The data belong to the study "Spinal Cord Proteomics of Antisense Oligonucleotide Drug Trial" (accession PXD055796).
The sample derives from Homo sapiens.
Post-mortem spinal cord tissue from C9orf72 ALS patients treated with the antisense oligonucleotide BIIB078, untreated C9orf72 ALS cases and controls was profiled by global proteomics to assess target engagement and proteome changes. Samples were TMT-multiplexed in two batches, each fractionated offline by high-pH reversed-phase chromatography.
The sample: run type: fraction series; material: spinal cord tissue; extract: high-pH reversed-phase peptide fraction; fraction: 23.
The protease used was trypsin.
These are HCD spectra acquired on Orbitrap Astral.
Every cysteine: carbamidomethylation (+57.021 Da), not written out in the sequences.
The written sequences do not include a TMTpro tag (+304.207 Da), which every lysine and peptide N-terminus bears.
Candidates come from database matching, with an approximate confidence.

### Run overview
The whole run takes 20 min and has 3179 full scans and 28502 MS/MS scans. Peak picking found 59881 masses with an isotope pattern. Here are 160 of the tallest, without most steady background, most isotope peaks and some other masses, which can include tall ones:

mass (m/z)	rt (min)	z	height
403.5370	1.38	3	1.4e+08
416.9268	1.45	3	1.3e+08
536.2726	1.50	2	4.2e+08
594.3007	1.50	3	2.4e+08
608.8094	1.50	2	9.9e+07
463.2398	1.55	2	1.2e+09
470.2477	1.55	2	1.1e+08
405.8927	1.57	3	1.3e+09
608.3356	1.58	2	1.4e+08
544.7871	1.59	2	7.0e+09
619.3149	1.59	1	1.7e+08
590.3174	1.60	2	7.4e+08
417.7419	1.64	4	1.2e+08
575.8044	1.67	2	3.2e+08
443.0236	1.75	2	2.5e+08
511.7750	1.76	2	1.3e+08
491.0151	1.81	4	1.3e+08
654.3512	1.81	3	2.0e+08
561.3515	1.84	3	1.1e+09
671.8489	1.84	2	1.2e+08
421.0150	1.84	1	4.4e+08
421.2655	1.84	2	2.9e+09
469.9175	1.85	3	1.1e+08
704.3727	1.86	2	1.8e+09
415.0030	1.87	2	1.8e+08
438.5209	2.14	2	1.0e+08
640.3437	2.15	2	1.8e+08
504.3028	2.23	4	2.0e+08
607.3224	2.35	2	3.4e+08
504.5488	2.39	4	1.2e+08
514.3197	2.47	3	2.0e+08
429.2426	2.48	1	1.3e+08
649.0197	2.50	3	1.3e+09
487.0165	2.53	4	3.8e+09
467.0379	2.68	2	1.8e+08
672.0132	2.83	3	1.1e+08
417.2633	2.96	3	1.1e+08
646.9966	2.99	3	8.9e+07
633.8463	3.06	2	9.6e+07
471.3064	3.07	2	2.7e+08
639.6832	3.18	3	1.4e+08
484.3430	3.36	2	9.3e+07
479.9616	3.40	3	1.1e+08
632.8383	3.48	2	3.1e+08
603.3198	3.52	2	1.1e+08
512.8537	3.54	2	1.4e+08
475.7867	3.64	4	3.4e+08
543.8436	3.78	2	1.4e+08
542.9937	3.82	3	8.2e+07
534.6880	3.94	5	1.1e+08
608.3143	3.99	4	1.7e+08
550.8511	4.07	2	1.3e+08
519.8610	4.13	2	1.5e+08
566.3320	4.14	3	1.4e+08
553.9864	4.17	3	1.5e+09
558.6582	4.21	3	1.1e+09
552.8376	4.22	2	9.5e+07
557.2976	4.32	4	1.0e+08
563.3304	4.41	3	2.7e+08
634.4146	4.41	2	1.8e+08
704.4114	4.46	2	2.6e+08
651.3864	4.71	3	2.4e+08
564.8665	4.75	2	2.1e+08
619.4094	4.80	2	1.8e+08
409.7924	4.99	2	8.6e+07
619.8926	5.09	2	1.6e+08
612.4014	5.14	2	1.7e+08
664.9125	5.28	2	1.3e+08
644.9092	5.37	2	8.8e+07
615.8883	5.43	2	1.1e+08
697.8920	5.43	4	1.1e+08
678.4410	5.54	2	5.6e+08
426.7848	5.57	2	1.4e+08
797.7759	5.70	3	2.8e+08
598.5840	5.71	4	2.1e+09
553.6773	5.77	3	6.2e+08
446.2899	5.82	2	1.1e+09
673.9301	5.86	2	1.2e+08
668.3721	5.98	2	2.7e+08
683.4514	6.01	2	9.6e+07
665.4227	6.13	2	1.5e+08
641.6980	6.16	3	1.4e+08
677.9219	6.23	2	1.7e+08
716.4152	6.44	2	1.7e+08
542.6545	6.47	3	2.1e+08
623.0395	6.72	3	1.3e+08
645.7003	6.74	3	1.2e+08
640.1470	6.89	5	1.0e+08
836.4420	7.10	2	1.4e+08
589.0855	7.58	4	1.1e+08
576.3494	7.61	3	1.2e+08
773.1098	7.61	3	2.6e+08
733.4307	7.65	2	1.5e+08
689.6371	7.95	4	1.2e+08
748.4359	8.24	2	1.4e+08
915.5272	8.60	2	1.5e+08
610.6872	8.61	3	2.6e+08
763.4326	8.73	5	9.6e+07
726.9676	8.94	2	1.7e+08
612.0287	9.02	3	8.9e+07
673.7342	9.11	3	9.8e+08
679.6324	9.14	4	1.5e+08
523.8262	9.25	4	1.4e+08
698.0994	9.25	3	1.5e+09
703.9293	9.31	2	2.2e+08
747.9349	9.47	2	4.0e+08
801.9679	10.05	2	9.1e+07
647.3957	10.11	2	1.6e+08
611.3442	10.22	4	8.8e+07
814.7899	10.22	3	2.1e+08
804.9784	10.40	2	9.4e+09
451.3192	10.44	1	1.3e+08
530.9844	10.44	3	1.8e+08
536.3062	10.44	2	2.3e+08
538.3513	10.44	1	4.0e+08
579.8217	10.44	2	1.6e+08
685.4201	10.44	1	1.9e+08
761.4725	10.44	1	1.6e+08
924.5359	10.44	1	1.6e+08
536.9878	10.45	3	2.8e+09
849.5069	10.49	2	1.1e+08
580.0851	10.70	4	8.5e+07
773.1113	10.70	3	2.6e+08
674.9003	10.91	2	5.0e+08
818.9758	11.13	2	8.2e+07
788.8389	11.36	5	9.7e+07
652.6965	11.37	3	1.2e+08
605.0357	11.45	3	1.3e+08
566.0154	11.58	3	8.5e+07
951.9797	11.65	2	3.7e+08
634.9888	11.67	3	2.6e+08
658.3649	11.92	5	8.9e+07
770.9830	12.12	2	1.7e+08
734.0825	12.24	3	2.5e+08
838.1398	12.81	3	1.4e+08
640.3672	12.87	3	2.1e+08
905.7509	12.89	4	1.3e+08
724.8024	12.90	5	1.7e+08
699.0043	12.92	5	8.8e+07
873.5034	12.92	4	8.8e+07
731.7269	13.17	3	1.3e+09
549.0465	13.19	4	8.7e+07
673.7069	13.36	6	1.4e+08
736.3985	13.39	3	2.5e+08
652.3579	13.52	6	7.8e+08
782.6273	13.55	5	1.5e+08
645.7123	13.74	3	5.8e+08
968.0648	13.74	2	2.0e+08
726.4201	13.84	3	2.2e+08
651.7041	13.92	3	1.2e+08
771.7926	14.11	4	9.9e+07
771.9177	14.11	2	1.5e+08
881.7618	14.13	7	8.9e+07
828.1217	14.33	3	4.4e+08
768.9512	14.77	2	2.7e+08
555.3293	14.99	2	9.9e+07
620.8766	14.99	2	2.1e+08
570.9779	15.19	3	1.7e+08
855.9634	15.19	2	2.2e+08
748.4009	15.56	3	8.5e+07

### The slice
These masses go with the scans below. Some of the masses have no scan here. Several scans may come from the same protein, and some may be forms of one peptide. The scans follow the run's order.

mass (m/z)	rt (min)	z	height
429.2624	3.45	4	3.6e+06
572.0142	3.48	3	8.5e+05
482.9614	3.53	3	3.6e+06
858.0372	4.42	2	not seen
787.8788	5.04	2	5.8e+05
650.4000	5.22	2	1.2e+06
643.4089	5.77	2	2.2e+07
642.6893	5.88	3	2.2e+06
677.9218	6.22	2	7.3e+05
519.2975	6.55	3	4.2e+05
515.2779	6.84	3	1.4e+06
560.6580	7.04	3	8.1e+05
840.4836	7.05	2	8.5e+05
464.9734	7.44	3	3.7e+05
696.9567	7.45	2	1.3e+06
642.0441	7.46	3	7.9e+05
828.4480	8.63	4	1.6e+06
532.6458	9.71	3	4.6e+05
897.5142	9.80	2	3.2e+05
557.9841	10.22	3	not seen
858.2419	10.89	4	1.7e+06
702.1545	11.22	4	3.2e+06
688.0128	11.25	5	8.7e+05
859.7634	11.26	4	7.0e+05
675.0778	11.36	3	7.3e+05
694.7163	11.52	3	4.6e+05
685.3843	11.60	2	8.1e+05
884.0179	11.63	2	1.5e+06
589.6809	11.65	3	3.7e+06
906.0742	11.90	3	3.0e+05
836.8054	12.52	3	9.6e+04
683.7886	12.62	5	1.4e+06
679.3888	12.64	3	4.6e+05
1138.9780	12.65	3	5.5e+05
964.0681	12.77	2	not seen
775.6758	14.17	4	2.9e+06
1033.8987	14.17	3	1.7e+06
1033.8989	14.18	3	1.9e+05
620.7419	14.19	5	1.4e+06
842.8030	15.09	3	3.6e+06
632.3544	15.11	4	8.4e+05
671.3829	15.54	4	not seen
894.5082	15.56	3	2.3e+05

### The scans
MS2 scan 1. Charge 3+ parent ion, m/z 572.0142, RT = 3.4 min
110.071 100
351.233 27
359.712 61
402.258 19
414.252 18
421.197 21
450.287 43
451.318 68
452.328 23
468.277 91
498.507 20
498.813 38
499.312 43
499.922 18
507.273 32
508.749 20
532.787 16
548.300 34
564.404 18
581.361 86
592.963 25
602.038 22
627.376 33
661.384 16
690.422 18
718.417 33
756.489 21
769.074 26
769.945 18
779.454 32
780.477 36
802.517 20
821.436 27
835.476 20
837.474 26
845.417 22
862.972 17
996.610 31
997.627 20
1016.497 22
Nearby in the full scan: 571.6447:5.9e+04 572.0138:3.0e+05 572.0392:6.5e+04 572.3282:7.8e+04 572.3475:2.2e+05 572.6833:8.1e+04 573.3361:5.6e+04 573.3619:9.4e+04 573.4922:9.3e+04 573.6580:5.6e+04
Proposed peptide: YLHPPTHLK - 0.99
Marked peaks:
mz,ion
110.07,Imm-H
468.28,b1
581.36,b2
451.32,y1
359.71,b3^2
450.29,y5^2
499.31,y6^2+i
498.81,y6^2
718.42,b3
996.61,y6
351.23,y3^2
802.52,y4
690.42,a3
564.40,y2

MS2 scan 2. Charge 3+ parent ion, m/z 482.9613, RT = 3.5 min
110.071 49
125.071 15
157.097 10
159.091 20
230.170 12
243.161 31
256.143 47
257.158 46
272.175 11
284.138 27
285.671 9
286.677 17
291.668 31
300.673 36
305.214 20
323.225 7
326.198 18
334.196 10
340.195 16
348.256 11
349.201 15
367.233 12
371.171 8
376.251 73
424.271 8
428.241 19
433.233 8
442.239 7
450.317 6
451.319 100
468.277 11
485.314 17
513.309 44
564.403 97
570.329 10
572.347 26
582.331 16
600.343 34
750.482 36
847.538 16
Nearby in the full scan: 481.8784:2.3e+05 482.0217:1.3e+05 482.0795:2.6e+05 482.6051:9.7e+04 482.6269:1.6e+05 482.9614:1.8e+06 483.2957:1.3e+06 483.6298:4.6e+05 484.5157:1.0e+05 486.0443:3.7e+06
Proposed peptide: AHSPWLK - 0.99
Marked peaks:
mz,ion
451.32,y1
564.40,y2
376.25,b1
110.07,Imm-H
256.14,int. PW-28
257.16,b2^2
513.31,b2
300.67,b3^2
750.48,y3
600.34,b3
291.67,b3-18^2
284.14,int. PW
572.35,a3
159.09,Imm-W
305.21,tag ion
485.31,a2
340.20,b4-18^2
582.33,b3-18
847.54,y4
349.20,b4^2
367.23,y3-17^2
348.26,a1
424.27,y4^2
371.17,int. SPW
433.23,b5-18^2
442.24,b5^2

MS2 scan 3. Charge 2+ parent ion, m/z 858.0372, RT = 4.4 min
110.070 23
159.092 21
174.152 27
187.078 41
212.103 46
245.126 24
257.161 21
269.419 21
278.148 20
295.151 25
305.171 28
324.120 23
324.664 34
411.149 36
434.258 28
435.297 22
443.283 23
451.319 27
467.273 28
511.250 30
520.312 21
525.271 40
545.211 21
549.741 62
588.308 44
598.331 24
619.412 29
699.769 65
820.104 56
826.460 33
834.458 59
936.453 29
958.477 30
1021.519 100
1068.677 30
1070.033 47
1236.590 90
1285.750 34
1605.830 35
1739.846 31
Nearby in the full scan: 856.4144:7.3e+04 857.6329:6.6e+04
Proposed peptide: not identified

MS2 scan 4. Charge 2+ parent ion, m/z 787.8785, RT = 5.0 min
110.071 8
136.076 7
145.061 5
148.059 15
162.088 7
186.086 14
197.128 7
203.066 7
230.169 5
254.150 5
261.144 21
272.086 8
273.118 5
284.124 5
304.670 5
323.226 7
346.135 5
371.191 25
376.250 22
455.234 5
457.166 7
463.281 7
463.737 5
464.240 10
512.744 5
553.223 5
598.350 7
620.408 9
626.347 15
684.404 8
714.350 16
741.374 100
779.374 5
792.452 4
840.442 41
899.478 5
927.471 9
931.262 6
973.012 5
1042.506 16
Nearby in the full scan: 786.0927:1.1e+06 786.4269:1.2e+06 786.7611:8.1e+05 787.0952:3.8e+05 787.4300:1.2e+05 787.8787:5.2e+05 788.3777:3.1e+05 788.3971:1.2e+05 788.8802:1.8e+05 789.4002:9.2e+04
Proposed peptide: ASYDVSDSGQLE - 0.99
Marked peaks:
mz,ion
741.37,b4
840.44,b5
371.19,y3-18
376.25,b1
261.14,y2
1042.51,b7
626.35,b3
148.06,y1
186.09,int. GQ
927.47,b6
463.28,b2
598.35,a3
203.07,int. SD
136.08,Imm-Y
145.06,int. SG
273.12,int. SGQ
779.37,prec-17^2
899.48,a6

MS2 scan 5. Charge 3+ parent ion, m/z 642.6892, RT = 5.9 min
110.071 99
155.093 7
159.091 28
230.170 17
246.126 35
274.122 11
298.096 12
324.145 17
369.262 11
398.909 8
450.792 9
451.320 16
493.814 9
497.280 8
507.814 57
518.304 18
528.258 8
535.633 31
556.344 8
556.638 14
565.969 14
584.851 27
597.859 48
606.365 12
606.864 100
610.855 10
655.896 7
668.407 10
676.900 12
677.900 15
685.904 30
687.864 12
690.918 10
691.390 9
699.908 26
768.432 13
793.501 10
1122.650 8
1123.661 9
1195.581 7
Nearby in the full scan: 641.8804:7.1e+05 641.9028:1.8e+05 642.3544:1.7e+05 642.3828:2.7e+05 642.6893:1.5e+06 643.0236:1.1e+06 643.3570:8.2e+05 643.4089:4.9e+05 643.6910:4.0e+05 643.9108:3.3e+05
Proposed peptide: KYNPTWHCIV - 0.99
Marked peaks:
mz,ion
606.86,b5^2
110.07,Imm-H
507.81,b3^2
597.86,b5-18^2
246.13,int. CI-28
159.09,Imm-W
699.91,b6^2
324.15,int. WH
768.43,b7^2
298.10,int. HC
274.12,int. CI
369.26,b1^2
691.39,b6-17^2
450.79,b2^2
556.34,b4^2
528.26,y4

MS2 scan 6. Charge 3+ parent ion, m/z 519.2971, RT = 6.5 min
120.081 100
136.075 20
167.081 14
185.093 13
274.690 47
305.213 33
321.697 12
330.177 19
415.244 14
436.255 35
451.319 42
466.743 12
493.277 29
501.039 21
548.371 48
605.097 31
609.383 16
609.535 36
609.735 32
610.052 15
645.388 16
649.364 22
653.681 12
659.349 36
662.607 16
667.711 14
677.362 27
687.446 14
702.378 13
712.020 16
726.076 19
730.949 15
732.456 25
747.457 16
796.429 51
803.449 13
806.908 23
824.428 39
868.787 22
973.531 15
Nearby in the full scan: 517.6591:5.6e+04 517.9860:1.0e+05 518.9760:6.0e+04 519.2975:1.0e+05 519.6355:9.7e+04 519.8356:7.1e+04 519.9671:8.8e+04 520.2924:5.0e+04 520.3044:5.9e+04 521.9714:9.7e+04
Proposed peptide: MGPSFPSPK - 0.99
Marked peaks:
mz,ion
120.08,Imm-F
796.43,a5
548.37,y2
274.69,y2^2
451.32,y1
824.43,b5
659.35,b4-18
436.26,b1
305.21,tag ion
493.28,b2
677.36,b4
732.46,y4
649.36,a4
167.08,int. PS-18
185.09,int. PS

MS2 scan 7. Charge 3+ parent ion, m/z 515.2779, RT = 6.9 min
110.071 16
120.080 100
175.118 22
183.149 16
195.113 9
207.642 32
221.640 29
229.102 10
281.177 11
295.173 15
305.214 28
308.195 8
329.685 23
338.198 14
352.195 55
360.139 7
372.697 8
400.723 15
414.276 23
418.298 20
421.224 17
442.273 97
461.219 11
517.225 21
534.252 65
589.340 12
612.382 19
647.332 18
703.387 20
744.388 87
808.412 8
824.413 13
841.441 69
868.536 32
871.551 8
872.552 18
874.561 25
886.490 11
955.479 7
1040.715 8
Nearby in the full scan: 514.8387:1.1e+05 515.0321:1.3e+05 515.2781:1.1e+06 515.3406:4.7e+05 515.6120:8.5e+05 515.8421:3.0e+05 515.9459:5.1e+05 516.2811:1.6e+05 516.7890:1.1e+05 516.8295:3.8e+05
Proposed peptide: HFNPPLPMMR - 0.99
Marked peaks:
mz,ion
120.08,Imm-F
442.27,b1
744.39,y6
841.44,y7
534.25,y4
352.20,b3^2
221.64,b1^2
305.21,tag ion
414.28,a1
175.12,y1
517.23,y4-17
703.39,b3
647.33,y5
421.22,y7^2
110.07,Imm-H
295.17,b2^2
400.72,b4^2
824.41,y7-17
589.34,b2
229.10,int. PM
195.11,int. PP
372.70,y6^2
308.20,int. PPL
360.14,int. PMM
955.48,y8

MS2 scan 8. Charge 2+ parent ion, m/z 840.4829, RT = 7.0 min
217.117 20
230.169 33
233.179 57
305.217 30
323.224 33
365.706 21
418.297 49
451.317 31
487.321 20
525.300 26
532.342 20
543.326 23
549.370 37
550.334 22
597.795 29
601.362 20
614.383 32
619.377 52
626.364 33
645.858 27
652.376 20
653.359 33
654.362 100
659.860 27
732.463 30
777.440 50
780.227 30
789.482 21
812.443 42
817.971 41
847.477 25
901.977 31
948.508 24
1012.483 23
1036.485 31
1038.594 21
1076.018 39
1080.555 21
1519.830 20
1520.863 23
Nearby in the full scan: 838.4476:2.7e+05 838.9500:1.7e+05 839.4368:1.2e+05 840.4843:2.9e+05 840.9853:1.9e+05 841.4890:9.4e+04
Proposed peptide: LNSIGNYYK - 0.99
Marked peaks:
mz,ion
619.38,b3
777.44,y3
418.30,b1
614.38,y2
451.32,y1
305.22,tag ion
732.46,b4
948.51,y5
789.48,b5
601.36,b3-18
532.34,b2

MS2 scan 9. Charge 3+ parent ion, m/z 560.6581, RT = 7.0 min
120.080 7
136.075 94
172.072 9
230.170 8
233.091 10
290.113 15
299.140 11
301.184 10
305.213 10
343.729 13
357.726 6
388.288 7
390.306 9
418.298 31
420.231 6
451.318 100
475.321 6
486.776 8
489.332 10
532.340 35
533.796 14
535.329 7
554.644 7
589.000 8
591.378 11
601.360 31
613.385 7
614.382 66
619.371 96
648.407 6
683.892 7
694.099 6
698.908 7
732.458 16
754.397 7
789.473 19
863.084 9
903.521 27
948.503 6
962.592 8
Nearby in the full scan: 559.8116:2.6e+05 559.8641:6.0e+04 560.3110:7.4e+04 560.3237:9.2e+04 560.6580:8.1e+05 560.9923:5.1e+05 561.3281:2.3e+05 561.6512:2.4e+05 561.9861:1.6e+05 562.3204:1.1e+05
Same neutral mass as scan 8, in a different charge state and at about the same time. Recurring here: scan 8's b1, b2, b3, b4, b5, y1, y2 and y5.
Proposed peptide: LNSIGNYYK - 0.99
Marked peaks:
mz,ion
451.32,y1
619.37,b3
136.08,Imm-Y
614.38,y2
532.34,b2
601.36,b3-18
418.30,b1
903.52,b6
789.47,b5
732.46,b4
591.38,a3
305.21,tag ion
172.07,int. GN
390.31,a1
948.50,y5

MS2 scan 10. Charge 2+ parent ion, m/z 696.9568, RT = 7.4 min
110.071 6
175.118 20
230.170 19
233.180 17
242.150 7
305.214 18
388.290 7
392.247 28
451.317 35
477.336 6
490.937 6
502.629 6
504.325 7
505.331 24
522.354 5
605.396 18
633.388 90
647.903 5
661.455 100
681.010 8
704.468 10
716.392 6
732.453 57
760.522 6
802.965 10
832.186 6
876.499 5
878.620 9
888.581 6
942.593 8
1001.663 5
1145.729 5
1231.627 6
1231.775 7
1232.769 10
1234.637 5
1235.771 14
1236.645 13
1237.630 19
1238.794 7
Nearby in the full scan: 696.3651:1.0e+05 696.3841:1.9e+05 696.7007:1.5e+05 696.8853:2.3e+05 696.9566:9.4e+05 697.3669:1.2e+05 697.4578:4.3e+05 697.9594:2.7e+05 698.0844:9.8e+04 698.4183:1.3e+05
Proposed peptide: SLQVPLK - 0.98
Marked peaks:
mz,ion
661.46,y3
633.39,b3
732.45,b4
451.32,y1
392.25,b1
505.33,b2
605.40,a3
305.21,tag ion
942.59,b6
242.15,int. LQ
760.52,y4
477.34,a2
888.58,y5
1001.66,y6

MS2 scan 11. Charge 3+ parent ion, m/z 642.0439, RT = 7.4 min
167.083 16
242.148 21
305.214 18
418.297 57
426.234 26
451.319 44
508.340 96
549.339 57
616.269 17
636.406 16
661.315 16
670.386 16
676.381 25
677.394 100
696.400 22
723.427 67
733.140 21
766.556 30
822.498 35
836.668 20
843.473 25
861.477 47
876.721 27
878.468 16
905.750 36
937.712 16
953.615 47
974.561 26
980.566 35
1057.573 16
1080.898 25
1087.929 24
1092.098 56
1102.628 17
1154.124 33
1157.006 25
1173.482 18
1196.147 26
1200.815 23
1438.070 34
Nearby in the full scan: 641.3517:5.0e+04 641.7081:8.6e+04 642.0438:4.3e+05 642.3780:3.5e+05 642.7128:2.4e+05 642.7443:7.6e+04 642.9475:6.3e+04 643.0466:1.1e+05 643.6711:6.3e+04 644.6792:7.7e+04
Proposed peptide: LMQPSLQVSQGK - 0.99
Marked peaks:
mz,ion
677.39,b3
508.34,y2
723.43,y4
418.30,b1
549.34,b2
861.48,b5
451.32,y1
822.50,y5
974.56,b6
426.23,int. QPSL
843.47,b5-18
242.15,int. LQ
305.21,tag ion
1102.63,b7
636.41,y3

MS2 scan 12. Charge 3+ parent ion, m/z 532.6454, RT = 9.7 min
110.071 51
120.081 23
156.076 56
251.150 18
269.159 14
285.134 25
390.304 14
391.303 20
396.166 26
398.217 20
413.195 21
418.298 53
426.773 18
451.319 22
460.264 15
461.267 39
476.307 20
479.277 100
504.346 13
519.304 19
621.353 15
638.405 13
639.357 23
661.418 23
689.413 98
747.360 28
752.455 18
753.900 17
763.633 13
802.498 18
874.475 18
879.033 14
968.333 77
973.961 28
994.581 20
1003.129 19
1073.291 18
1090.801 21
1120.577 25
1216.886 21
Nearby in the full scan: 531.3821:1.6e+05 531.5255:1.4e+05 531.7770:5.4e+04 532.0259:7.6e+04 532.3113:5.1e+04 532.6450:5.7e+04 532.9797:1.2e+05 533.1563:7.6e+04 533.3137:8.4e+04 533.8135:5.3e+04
Proposed peptide: SSPLIQFHLLH - 0.99
Marked peaks:
mz,ion
479.28,b2
689.41,b4
156.08,y1
110.07,Imm-H
461.27,b2-18
661.42,a4
120.08,Imm-F
413.20,int. QFH
398.22,int. FHL
519.30,y4
251.15,y2-18
802.50,b5
269.16,y2

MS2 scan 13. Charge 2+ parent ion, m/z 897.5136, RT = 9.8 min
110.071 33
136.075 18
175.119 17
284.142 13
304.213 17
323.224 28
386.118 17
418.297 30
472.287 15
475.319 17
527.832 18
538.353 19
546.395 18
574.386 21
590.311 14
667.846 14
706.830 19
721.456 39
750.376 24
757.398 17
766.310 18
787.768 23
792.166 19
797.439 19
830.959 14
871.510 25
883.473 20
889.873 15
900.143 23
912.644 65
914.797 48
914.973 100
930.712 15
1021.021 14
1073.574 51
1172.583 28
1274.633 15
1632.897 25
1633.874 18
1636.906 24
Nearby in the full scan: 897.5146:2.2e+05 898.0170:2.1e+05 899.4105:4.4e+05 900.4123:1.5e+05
Proposed peptide: IGVFPGNYVAPVTR - 0.90
Marked peaks:
mz,ion
1073.57,y10
721.46,b4
418.30,b1
574.39,b3
546.40,a3
136.08,Imm-Y
175.12,y1
475.32,b2
472.29,y4

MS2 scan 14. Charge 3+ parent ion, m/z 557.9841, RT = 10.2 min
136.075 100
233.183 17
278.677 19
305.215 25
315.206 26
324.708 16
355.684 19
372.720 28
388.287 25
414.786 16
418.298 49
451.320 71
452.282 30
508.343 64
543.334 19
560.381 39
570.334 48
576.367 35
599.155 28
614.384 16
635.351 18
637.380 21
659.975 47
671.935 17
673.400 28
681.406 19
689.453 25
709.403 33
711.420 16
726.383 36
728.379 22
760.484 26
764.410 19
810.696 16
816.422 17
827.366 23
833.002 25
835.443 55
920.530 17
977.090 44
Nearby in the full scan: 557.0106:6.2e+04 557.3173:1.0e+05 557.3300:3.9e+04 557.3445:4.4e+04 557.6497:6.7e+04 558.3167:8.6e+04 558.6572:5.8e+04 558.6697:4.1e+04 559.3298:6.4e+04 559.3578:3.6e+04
Proposed peptide: LWCALSEGK - 0.99
Marked peaks:
mz,ion
451.32,y1
508.34,y2
835.44,b4
418.30,b1
305.22,tag ion
637.38,y3
764.41,b3

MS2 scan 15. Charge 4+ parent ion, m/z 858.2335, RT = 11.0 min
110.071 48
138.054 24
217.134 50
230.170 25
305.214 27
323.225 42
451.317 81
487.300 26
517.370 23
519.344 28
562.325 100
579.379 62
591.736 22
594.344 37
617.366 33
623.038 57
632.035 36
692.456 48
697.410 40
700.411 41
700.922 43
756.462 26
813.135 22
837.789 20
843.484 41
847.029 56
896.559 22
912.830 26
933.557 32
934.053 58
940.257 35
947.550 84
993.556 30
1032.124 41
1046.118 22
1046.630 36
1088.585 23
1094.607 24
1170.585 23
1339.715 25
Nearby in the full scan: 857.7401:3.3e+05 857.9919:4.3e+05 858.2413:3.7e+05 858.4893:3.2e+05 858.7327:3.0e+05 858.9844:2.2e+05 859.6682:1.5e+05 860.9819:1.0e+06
Proposed peptide: ITPGKPYILTVPGHLDEM[Oxidation]QLDIQAR - 0.60 or another sequence or form - 0.40
Marked peaks:
mz,ion
847.03,b10^2
110.07,Imm-H
843.48,y7
697.41,y6-18
519.34,b2
305.21,tag ion
487.30,y4
896.56,b11^2

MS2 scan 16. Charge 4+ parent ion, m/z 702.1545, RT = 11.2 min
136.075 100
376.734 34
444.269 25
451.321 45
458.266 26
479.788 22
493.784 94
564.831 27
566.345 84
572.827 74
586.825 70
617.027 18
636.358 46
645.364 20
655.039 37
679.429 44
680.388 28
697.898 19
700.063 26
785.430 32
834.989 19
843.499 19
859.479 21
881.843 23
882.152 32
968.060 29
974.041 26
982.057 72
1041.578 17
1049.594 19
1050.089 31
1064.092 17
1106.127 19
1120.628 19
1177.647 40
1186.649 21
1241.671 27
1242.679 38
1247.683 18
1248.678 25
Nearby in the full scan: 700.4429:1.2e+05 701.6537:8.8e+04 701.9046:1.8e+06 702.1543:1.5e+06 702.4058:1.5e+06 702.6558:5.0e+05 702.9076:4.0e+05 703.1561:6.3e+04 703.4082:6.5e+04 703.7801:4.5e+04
Proposed peptide: RFEQLELRPVLYNYLDK via the M+1 peak - 0.80 or another sequence or form - 0.20
Marked peaks:
mz,ion
136.08,Imm-Y
566.35,y2
982.06,b13^2
586.83,y16^4
451.32,y1
679.43,y3
1177.65,b16^2
655.04,b13^3
785.43,b16^3
680.39,b8-17^2
834.99,b11-17^2
843.50,b11^2
617.03,b12^3

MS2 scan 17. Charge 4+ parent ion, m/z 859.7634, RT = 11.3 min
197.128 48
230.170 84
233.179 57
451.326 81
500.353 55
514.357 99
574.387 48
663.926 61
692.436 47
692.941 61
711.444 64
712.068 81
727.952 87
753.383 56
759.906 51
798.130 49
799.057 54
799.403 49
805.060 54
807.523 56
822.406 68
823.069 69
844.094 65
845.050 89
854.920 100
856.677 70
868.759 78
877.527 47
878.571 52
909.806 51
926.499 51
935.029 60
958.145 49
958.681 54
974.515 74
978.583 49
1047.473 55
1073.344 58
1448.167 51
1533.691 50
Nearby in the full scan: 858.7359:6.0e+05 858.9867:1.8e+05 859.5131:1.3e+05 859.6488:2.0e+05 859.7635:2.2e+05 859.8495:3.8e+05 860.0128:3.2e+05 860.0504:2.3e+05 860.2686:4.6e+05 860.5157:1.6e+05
Proposed peptide: RLNIIIVAEGAIDTQNKPITSEK - 0.90
Marked peaks:
mz,ion
514.36,b6^2
727.95,b11^2
451.33,y1
692.94,b10^2+i
663.93,b9^2
935.03,y11^2
978.58,y6
692.44,b10^2
877.53,y10^2

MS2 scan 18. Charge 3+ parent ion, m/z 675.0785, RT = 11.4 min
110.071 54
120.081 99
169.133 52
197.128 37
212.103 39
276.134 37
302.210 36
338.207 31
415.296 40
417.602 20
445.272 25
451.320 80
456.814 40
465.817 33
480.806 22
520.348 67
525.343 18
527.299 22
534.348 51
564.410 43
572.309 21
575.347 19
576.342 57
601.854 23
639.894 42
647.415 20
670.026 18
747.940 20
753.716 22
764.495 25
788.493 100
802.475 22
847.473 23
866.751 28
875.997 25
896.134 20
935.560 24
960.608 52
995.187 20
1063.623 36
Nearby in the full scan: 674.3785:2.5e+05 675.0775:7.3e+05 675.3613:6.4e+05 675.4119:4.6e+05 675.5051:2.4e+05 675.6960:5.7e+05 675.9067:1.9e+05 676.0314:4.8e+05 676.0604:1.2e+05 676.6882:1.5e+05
Proposed peptide: R[Deamidated]NVIFQPVAELK - 0.90 or RN[Deamidated]VIFQPVAELK - 0.10
Marked peaks for the leading candidate:
mz,ion
788.49,b4
120.08,Imm-F
451.32,y1
576.34,b2
169.13,int. PV-28
960.61,y6
564.41,y2
197.13,int. PV
276.13,int. FQ
1063.62,b6
338.21,b3^2
764.50,y4
935.56,b5
480.81,y6^2
647.42,a3

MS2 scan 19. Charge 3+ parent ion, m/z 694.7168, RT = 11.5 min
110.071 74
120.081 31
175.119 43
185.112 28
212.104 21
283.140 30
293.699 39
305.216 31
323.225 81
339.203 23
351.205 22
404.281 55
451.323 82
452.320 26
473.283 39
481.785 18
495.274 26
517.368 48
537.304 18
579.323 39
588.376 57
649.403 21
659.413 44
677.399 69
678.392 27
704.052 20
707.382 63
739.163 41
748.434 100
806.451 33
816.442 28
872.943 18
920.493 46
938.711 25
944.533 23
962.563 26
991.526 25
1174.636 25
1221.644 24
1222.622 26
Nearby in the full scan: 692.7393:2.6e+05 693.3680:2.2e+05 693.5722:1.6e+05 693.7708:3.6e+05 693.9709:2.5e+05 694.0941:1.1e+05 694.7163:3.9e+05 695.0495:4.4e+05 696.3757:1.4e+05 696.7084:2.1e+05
Proposed peptide: VLCALTEANVQYAAVR - 0.99
Marked peaks:
mz,ion
748.43,b4
677.40,b3
707.38,y6
404.28,b1
517.37,b2
920.49,y8
175.12,y1
579.32,y5
806.45,y7
305.22,tag ion
962.56,b6
991.53,y9
649.40,a3

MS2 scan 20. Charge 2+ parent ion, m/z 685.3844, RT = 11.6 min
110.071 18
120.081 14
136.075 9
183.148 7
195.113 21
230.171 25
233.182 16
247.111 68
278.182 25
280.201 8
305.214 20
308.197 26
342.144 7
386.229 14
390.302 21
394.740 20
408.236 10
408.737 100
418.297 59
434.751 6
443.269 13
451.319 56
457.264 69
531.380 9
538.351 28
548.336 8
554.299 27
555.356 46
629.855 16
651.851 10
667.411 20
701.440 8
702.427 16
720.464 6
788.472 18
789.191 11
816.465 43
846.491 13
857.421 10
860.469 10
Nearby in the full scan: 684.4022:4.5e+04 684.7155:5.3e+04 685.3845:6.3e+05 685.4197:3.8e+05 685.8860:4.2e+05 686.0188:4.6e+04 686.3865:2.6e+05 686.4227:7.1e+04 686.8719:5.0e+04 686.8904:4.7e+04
Proposed peptide: IHFNPPLPM - 0.98
Marked peaks:
mz,ion
408.74,b4^2
457.26,b5^2
247.11,y2
418.30,b1
555.36,b2
816.47,b4
554.30,y5
308.20,int. PPL
390.30,a1
195.11,int. PP
305.21,tag ion
110.07,Imm-H
788.47,a4
702.43,b3
120.08,Imm-F

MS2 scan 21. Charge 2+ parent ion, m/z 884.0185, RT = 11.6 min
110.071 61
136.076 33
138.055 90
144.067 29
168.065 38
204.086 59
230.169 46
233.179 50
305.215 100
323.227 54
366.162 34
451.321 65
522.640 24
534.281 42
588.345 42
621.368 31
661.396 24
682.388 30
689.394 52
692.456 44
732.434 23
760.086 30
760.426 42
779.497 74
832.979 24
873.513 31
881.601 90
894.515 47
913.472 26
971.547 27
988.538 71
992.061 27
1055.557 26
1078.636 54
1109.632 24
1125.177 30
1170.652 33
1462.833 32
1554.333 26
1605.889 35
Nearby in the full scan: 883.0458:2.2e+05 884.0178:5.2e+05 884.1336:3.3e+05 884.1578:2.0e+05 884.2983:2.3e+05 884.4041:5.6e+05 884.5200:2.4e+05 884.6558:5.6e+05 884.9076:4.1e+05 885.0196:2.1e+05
Proposed peptide: PWTALDSLQK - 0.99
Marked peaks:
mz,ion
305.22,tag ion
779.50,y4
988.54,b6
451.32,y1
1078.64,y7
689.39,b3
894.52,y5
692.46,y3
760.43,b4
588.35,b2
1170.65,b8-18
873.51,b5
661.40,a3
732.43,a4

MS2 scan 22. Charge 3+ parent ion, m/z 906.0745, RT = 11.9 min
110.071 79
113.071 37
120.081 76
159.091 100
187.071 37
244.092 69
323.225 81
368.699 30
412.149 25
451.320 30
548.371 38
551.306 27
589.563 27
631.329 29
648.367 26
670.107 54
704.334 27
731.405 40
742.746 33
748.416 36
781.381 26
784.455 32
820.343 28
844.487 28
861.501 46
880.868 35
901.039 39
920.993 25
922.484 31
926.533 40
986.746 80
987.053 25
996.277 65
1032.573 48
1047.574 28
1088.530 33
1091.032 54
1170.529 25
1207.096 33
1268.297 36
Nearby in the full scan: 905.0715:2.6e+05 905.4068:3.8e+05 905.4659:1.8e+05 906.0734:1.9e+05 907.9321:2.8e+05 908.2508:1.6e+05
Proposed peptide: no confident match

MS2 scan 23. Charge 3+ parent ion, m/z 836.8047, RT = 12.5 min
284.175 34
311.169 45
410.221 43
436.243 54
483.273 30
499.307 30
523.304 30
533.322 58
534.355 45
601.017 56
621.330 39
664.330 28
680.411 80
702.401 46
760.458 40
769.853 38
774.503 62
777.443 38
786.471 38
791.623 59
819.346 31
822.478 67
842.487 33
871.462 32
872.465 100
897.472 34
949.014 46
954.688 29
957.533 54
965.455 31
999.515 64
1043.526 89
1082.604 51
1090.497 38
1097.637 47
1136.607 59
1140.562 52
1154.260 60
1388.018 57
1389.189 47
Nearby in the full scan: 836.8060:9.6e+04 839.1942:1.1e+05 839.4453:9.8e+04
Proposed peptide: AMN[Deamidated]LHVGNLRLLSGPLDQVR - 0.35 or AMNLHVGN[Deamidated]LRLLSGPLDQVR - 0.05 or another sequence or form - 0.60
Marked peaks for the leading candidate:
mz,ion
872.47,b5
436.24,y8^2
1097.64,y10
871.46,y8

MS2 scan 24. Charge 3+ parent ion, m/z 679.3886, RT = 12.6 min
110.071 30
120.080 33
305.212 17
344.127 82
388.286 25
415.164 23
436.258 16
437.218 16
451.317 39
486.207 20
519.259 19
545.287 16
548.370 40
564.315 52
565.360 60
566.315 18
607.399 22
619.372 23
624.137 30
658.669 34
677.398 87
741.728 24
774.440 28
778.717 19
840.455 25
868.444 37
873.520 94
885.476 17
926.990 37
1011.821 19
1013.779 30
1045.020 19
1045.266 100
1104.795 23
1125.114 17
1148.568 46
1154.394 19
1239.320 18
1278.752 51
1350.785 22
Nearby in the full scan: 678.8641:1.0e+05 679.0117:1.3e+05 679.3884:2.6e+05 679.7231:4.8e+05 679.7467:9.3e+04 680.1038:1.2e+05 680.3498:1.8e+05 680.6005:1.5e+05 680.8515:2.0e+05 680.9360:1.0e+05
Proposed peptide: MQLPVPMDAALNK - 0.99
Marked peaks:
mz,ion
873.52,b5
677.40,b3
344.13,int. PMD
565.36,y2
564.32,b2
451.32,y1
774.44,b4
415.16,int. PMDA
436.26,b1

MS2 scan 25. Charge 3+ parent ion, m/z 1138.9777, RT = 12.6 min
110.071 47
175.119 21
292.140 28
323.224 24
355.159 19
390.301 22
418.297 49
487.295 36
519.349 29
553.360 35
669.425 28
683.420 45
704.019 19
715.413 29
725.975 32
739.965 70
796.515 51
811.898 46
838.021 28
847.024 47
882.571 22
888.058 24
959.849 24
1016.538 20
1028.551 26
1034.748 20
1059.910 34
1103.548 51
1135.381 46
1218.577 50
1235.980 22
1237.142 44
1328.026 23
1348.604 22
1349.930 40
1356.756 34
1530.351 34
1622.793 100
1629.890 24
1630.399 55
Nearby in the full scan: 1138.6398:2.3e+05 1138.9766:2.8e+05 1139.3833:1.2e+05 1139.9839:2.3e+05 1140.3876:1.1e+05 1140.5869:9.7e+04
Proposed peptide: ITPGKPYILTVPGHLDEMQLDIQAR via the M+1 peak - 0.99
Marked peaks:
mz,ion
1622.79,y14
739.97,b8^2
1103.55,y9
796.52,b9^2
1218.58,y10
418.30,b1
847.02,b10^2
110.07,Imm-H
811.90,y14^2
683.42,b7^2
487.30,y4
553.36,b5^2
519.35,b2
715.41,y6
292.14,int. PGH
838.02,b10-18^2
888.06,b11-17^2
390.30,a1
175.12,y1
1016.54,y18-17^2

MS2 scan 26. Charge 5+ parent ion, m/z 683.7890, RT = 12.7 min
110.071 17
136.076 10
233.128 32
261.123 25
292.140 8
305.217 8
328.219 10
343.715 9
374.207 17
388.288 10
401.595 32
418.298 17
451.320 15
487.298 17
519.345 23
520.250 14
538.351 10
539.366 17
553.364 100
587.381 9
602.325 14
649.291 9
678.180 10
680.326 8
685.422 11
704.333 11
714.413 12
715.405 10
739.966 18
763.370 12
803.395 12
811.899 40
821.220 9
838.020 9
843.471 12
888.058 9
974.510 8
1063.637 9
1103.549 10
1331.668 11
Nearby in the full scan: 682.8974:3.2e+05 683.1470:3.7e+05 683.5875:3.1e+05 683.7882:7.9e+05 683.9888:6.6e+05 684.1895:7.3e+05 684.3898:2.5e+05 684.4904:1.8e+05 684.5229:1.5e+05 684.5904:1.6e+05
Proposed peptide: ITPGKPYILTVPGHLDEMQLDIQAR via the M+1 peak - 0.99
Marked peaks:
mz,ion
553.36,b5^2
811.90,y14^2
233.13,int. PY-28
261.12,int. PY
519.35,b2
739.97,b8^2
487.30,y4
418.30,b1
374.21,int. PYI
110.07,Imm-H
602.33,y5
520.25,int. PGHLD
763.37,y13^2
803.40,y14-17^2
843.47,y7
1331.67,y11
715.41,y6
136.08,Imm-Y
1103.55,y9
838.02,b10-18^2
587.38,int. PGK
649.29,int. PGHLDE
888.06,b11-17^2
292.14,int. PGH
974.51,y8

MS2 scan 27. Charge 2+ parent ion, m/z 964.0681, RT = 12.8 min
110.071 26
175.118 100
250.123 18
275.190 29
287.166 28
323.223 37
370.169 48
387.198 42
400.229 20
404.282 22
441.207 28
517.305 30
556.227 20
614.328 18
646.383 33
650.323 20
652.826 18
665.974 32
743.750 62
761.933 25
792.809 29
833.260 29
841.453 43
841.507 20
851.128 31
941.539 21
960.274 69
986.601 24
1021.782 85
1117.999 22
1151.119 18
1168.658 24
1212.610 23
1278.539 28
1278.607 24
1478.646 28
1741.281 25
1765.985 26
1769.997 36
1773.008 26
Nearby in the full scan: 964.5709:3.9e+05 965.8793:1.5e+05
Proposed peptide: VNQLVQTLIVQPDR - 0.99
Marked peaks:
mz,ion
175.12,y1
370.17,y3-17
387.20,y3
646.38,b3
986.60,b6
1168.66,y10
404.28,b1
941.54,y8
841.51,b5-17
614.33,y5

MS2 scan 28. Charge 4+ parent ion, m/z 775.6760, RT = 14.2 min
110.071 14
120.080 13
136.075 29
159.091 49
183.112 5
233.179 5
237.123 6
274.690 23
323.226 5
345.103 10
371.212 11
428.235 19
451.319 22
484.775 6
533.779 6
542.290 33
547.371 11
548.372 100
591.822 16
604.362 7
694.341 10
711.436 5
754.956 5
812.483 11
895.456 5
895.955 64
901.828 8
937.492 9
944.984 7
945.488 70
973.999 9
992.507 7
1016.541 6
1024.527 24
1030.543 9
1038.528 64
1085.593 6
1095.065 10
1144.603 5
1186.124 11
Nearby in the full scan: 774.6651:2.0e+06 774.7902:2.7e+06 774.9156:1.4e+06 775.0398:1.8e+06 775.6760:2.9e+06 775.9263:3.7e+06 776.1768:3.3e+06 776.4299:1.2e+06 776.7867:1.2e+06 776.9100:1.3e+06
Proposed peptide: MEEIANFPVRPSDVWIVTYPK - 0.99
Marked peaks:
mz,ion
548.37,y2
945.49,b14^2
1038.53,b15^2
895.96,b13^2
159.09,Imm-W
136.08,Imm-Y
274.69,y2^2
451.32,y1
120.08,Imm-F
1186.12,b18-18^2
812.48,y4
694.34,b3
1095.07,b16^2
992.51,b6
1144.60,b17^2
711.44,y3

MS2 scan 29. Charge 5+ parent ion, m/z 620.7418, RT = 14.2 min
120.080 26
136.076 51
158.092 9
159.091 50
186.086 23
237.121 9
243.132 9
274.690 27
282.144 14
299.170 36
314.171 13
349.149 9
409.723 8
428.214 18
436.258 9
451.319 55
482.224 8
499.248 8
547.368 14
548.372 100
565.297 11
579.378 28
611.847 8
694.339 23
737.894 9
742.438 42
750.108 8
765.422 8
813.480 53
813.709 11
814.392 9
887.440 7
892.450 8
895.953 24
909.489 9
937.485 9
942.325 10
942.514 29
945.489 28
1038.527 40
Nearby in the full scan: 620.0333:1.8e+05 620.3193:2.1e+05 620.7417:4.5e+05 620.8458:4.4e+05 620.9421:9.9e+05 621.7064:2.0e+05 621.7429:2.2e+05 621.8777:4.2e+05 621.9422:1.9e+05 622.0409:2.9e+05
The same neutral mass as scan 28, at another charge and at about the same time. Recurring here: that scan's b3, b13^2, b14^2, b15^2, y1, y2 and y2^2.
Proposed peptide: MEEIANFPVRPSDVWIVTYPK - 0.90
Marked peaks:
mz,ion
548.37,y2
451.32,y1
136.08,Imm-Y
159.09,Imm-W
1038.53,b15^2
299.17,int. IAN
945.49,b14^2
274.69,y2^2
120.08,Imm-F
895.95,b13^2
694.34,b3
186.09,int. AN
428.21,int. EIAN
314.17,int. EIA
565.30,b2
158.09,int. AN-28
737.89,b10-17^2
436.26,b1
243.13,int. EI
887.44,b13-17^2

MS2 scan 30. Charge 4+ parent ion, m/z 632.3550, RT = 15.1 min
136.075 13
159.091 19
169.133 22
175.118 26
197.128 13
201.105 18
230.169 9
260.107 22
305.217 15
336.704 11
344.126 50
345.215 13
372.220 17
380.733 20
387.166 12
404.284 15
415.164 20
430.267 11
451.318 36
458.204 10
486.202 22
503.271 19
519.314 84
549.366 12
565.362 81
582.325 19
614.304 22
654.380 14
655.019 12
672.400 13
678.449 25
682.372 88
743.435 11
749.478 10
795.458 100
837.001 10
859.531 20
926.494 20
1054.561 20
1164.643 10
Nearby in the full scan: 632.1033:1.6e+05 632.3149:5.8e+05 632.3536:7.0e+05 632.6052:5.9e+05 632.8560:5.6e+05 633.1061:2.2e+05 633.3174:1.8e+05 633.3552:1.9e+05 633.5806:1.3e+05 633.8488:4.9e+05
Relative to scan 24, the neutral mass is about 490.25 Da heavier. Shared peaks include scan 24's y1 and y2. Moved by the same mass: that scan's b1 to 926.49 (b5 here), b2 to 1054.56 (b6 here).
Proposed peptide: VDYIMQLPVPMDAALNK - 0.99
Marked peaks:
mz,ion
795.46,b4
682.37,b3
519.31,b2
565.36,y2
344.13,int. PMD
451.32,y1
678.45,y3
260.11,int. MQ
169.13,int. PV-28
486.20,int. PMDAA
1054.56,b6
926.49,b5
415.16,int. PMDA
582.33,y8^2
404.28,b1
305.22,tag ion
654.38,a3
136.08,Imm-Y
197.13,int. PV
749.48,y4

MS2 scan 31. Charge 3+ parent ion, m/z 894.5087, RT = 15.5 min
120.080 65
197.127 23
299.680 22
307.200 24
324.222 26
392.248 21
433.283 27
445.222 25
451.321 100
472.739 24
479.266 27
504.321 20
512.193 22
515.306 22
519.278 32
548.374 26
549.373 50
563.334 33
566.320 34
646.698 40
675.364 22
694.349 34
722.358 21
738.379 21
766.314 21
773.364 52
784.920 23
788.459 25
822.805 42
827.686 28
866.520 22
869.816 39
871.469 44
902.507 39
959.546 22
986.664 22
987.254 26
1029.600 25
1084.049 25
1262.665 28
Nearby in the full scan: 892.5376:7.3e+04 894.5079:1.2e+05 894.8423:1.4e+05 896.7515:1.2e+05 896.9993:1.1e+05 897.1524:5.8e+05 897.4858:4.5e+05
Proposed peptide: QNLQQLNSDISAITTWLK - 0.60 or another sequence or form - 0.40
Marked peaks:
mz,ion
451.32,y1
1029.60,b6
788.46,b4

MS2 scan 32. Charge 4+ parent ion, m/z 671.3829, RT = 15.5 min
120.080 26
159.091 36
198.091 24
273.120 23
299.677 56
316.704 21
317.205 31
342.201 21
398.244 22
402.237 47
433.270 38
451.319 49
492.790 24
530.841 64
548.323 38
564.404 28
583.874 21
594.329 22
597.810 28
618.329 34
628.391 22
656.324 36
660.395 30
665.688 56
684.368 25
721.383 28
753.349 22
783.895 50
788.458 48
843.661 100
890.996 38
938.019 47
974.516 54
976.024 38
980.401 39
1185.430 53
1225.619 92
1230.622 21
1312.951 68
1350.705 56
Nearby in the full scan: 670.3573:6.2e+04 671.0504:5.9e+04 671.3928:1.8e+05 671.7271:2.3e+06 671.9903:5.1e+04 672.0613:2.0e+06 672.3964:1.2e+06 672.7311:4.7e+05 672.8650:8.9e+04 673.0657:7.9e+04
Proposed peptide: QNLQQLNSDISAITTWLK via the M+1 peak - 0.80 or another sequence or form - 0.20
Marked peaks:
mz,ion
451.32,y1
788.46,b4
433.27,b1
159.09,Imm-W
660.40,b3
564.40,y2

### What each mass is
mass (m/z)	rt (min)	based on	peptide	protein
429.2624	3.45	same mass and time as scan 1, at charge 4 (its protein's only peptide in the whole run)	YLHPPTHLK	MBNL2 (rests on one peptide)
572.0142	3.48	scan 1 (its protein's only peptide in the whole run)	YLHPPTHLK	MBNL2 (rests on one peptide)
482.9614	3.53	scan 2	AHSPWLK	C4B (or a close relative)
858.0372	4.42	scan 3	unknown	-
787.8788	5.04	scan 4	ASYDVSDSGQLE	PFKP
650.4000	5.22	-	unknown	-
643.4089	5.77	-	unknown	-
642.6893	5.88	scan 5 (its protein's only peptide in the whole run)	KYNPTWHCIV	DYNLL1 (or a close relative) (rests on one peptide)
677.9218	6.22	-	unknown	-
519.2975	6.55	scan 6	MGPSFPSPK	NECTIN2
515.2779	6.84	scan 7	HFNPPLPMMR	MAOB
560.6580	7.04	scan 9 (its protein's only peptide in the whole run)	LNSIGNYYK	DHCR24 (rests on one peptide)
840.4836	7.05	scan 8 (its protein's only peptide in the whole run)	LNSIGNYYK	DHCR24 (rests on one peptide)
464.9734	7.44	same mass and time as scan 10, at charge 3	SLQVPLK	C4B (or a close relative)
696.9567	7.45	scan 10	SLQVPLK	C4B (or a close relative)
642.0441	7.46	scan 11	LMQPSLQVSQGK	LANCL1
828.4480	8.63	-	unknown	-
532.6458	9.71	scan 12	SSPLIQFHLLH	AP2A2
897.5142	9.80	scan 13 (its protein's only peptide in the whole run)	IGVFPGNYVAPVTR	SH3RF1 (rests on one peptide)
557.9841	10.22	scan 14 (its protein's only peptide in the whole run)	LWCALSEGK	DENND3 (rests on one peptide)
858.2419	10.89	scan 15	ITPGKPYILTVPGHLDEM[Oxidation]QLDIQAR (uncertain)	C4B (or a close relative), if the peptide is right
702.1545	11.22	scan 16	RFEQLELRPVLYNYLDK via the M+1 peak (uncertain)	C4B (or a close relative), if the peptide is right
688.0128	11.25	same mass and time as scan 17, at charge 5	RLNIIIVAEGAIDTQNKPITSEK	PFKP
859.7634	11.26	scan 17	RLNIIIVAEGAIDTQNKPITSEK	PFKP
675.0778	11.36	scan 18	R[Deamidated]NVIFQPVAELK (site uncertain)	PFKP
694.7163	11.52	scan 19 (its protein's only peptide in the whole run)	VLCALTEANVQYAAVR	PTPN23 (rests on one peptide)
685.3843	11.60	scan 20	IHFNPPLPM	MAOB
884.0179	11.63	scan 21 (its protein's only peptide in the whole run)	PWTALDSLQK	DYNC1LI1 (rests on one peptide)
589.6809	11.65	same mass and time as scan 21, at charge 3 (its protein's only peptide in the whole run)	PWTALDSLQK	DYNC1LI1 (rests on one peptide)
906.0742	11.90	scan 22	unknown	-
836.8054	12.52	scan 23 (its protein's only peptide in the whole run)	AMN[Deamidated]LHVGNLRLLSGPLDQVR (only a guess)	PTPN23, if the peptide is right (rests on one peptide)
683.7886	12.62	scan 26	ITPGKPYILTVPGHLDEMQLDIQAR via the M+1 peak	C4B (or a close relative)
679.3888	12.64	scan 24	MQLPVPMDAALNK	USP5
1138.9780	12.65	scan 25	ITPGKPYILTVPGHLDEMQLDIQAR via the M+1 peak	C4B (or a close relative)
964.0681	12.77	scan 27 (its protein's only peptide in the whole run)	VNQLVQTLIVQPDR	ARHGAP4 (rests on one peptide)
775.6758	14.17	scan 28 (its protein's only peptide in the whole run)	MEEIANFPVRPSDVWIVTYPK	SULT4A1 (rests on one peptide)
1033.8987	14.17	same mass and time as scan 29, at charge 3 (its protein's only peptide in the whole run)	MEEIANFPVRPSDVWIVTYPK	SULT4A1 (rests on one peptide)
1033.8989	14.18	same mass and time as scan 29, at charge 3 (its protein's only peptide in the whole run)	MEEIANFPVRPSDVWIVTYPK	SULT4A1 (rests on one peptide)
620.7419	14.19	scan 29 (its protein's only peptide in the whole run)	MEEIANFPVRPSDVWIVTYPK	SULT4A1 (rests on one peptide)
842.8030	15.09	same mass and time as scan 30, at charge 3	VDYIMQLPVPMDAALNK	USP5
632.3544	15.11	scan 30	VDYIMQLPVPMDAALNK	USP5
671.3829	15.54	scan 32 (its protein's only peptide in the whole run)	QNLQQLNSDISAITTWLK via the M+1 peak (uncertain)	SYNE2, if the peptide is right (rests on one peptide)
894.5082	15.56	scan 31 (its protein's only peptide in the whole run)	QNLQQLNSDISAITTWLK (uncertain)	SYNE2, if the peptide is right (rests on one peptide)

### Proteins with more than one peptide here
- Scans 2, 10, 25 and 26: 3 peptides of Complement C4-B (C4B, P0C0L5). These scans cover residues 86-92, 112-118 and 245-269 of its 1744 residues. Each could also come from a close relative. Scans 15 and 16 may belong here too.
- Scans 4, 17 and 18: 3 peptides of ATP-dependent 6-phosphofructokinase, platelet type (PFKP, Q01813). These scans cover residues 265-287, 725-736 and 766-777 of its 784 residues.
- Scans 7 and 20: 2 peptides of Amine oxidase [flavin-containing] B (MAOB, P27338). These scans cover residues 272-282 of its 520 residues.
- Scans 24 and 30: 2 peptides of Ubiquitin carboxyl-terminal hydrolase 5 (USP5, P45974). These scans cover residues 483-499 of its 858 residues.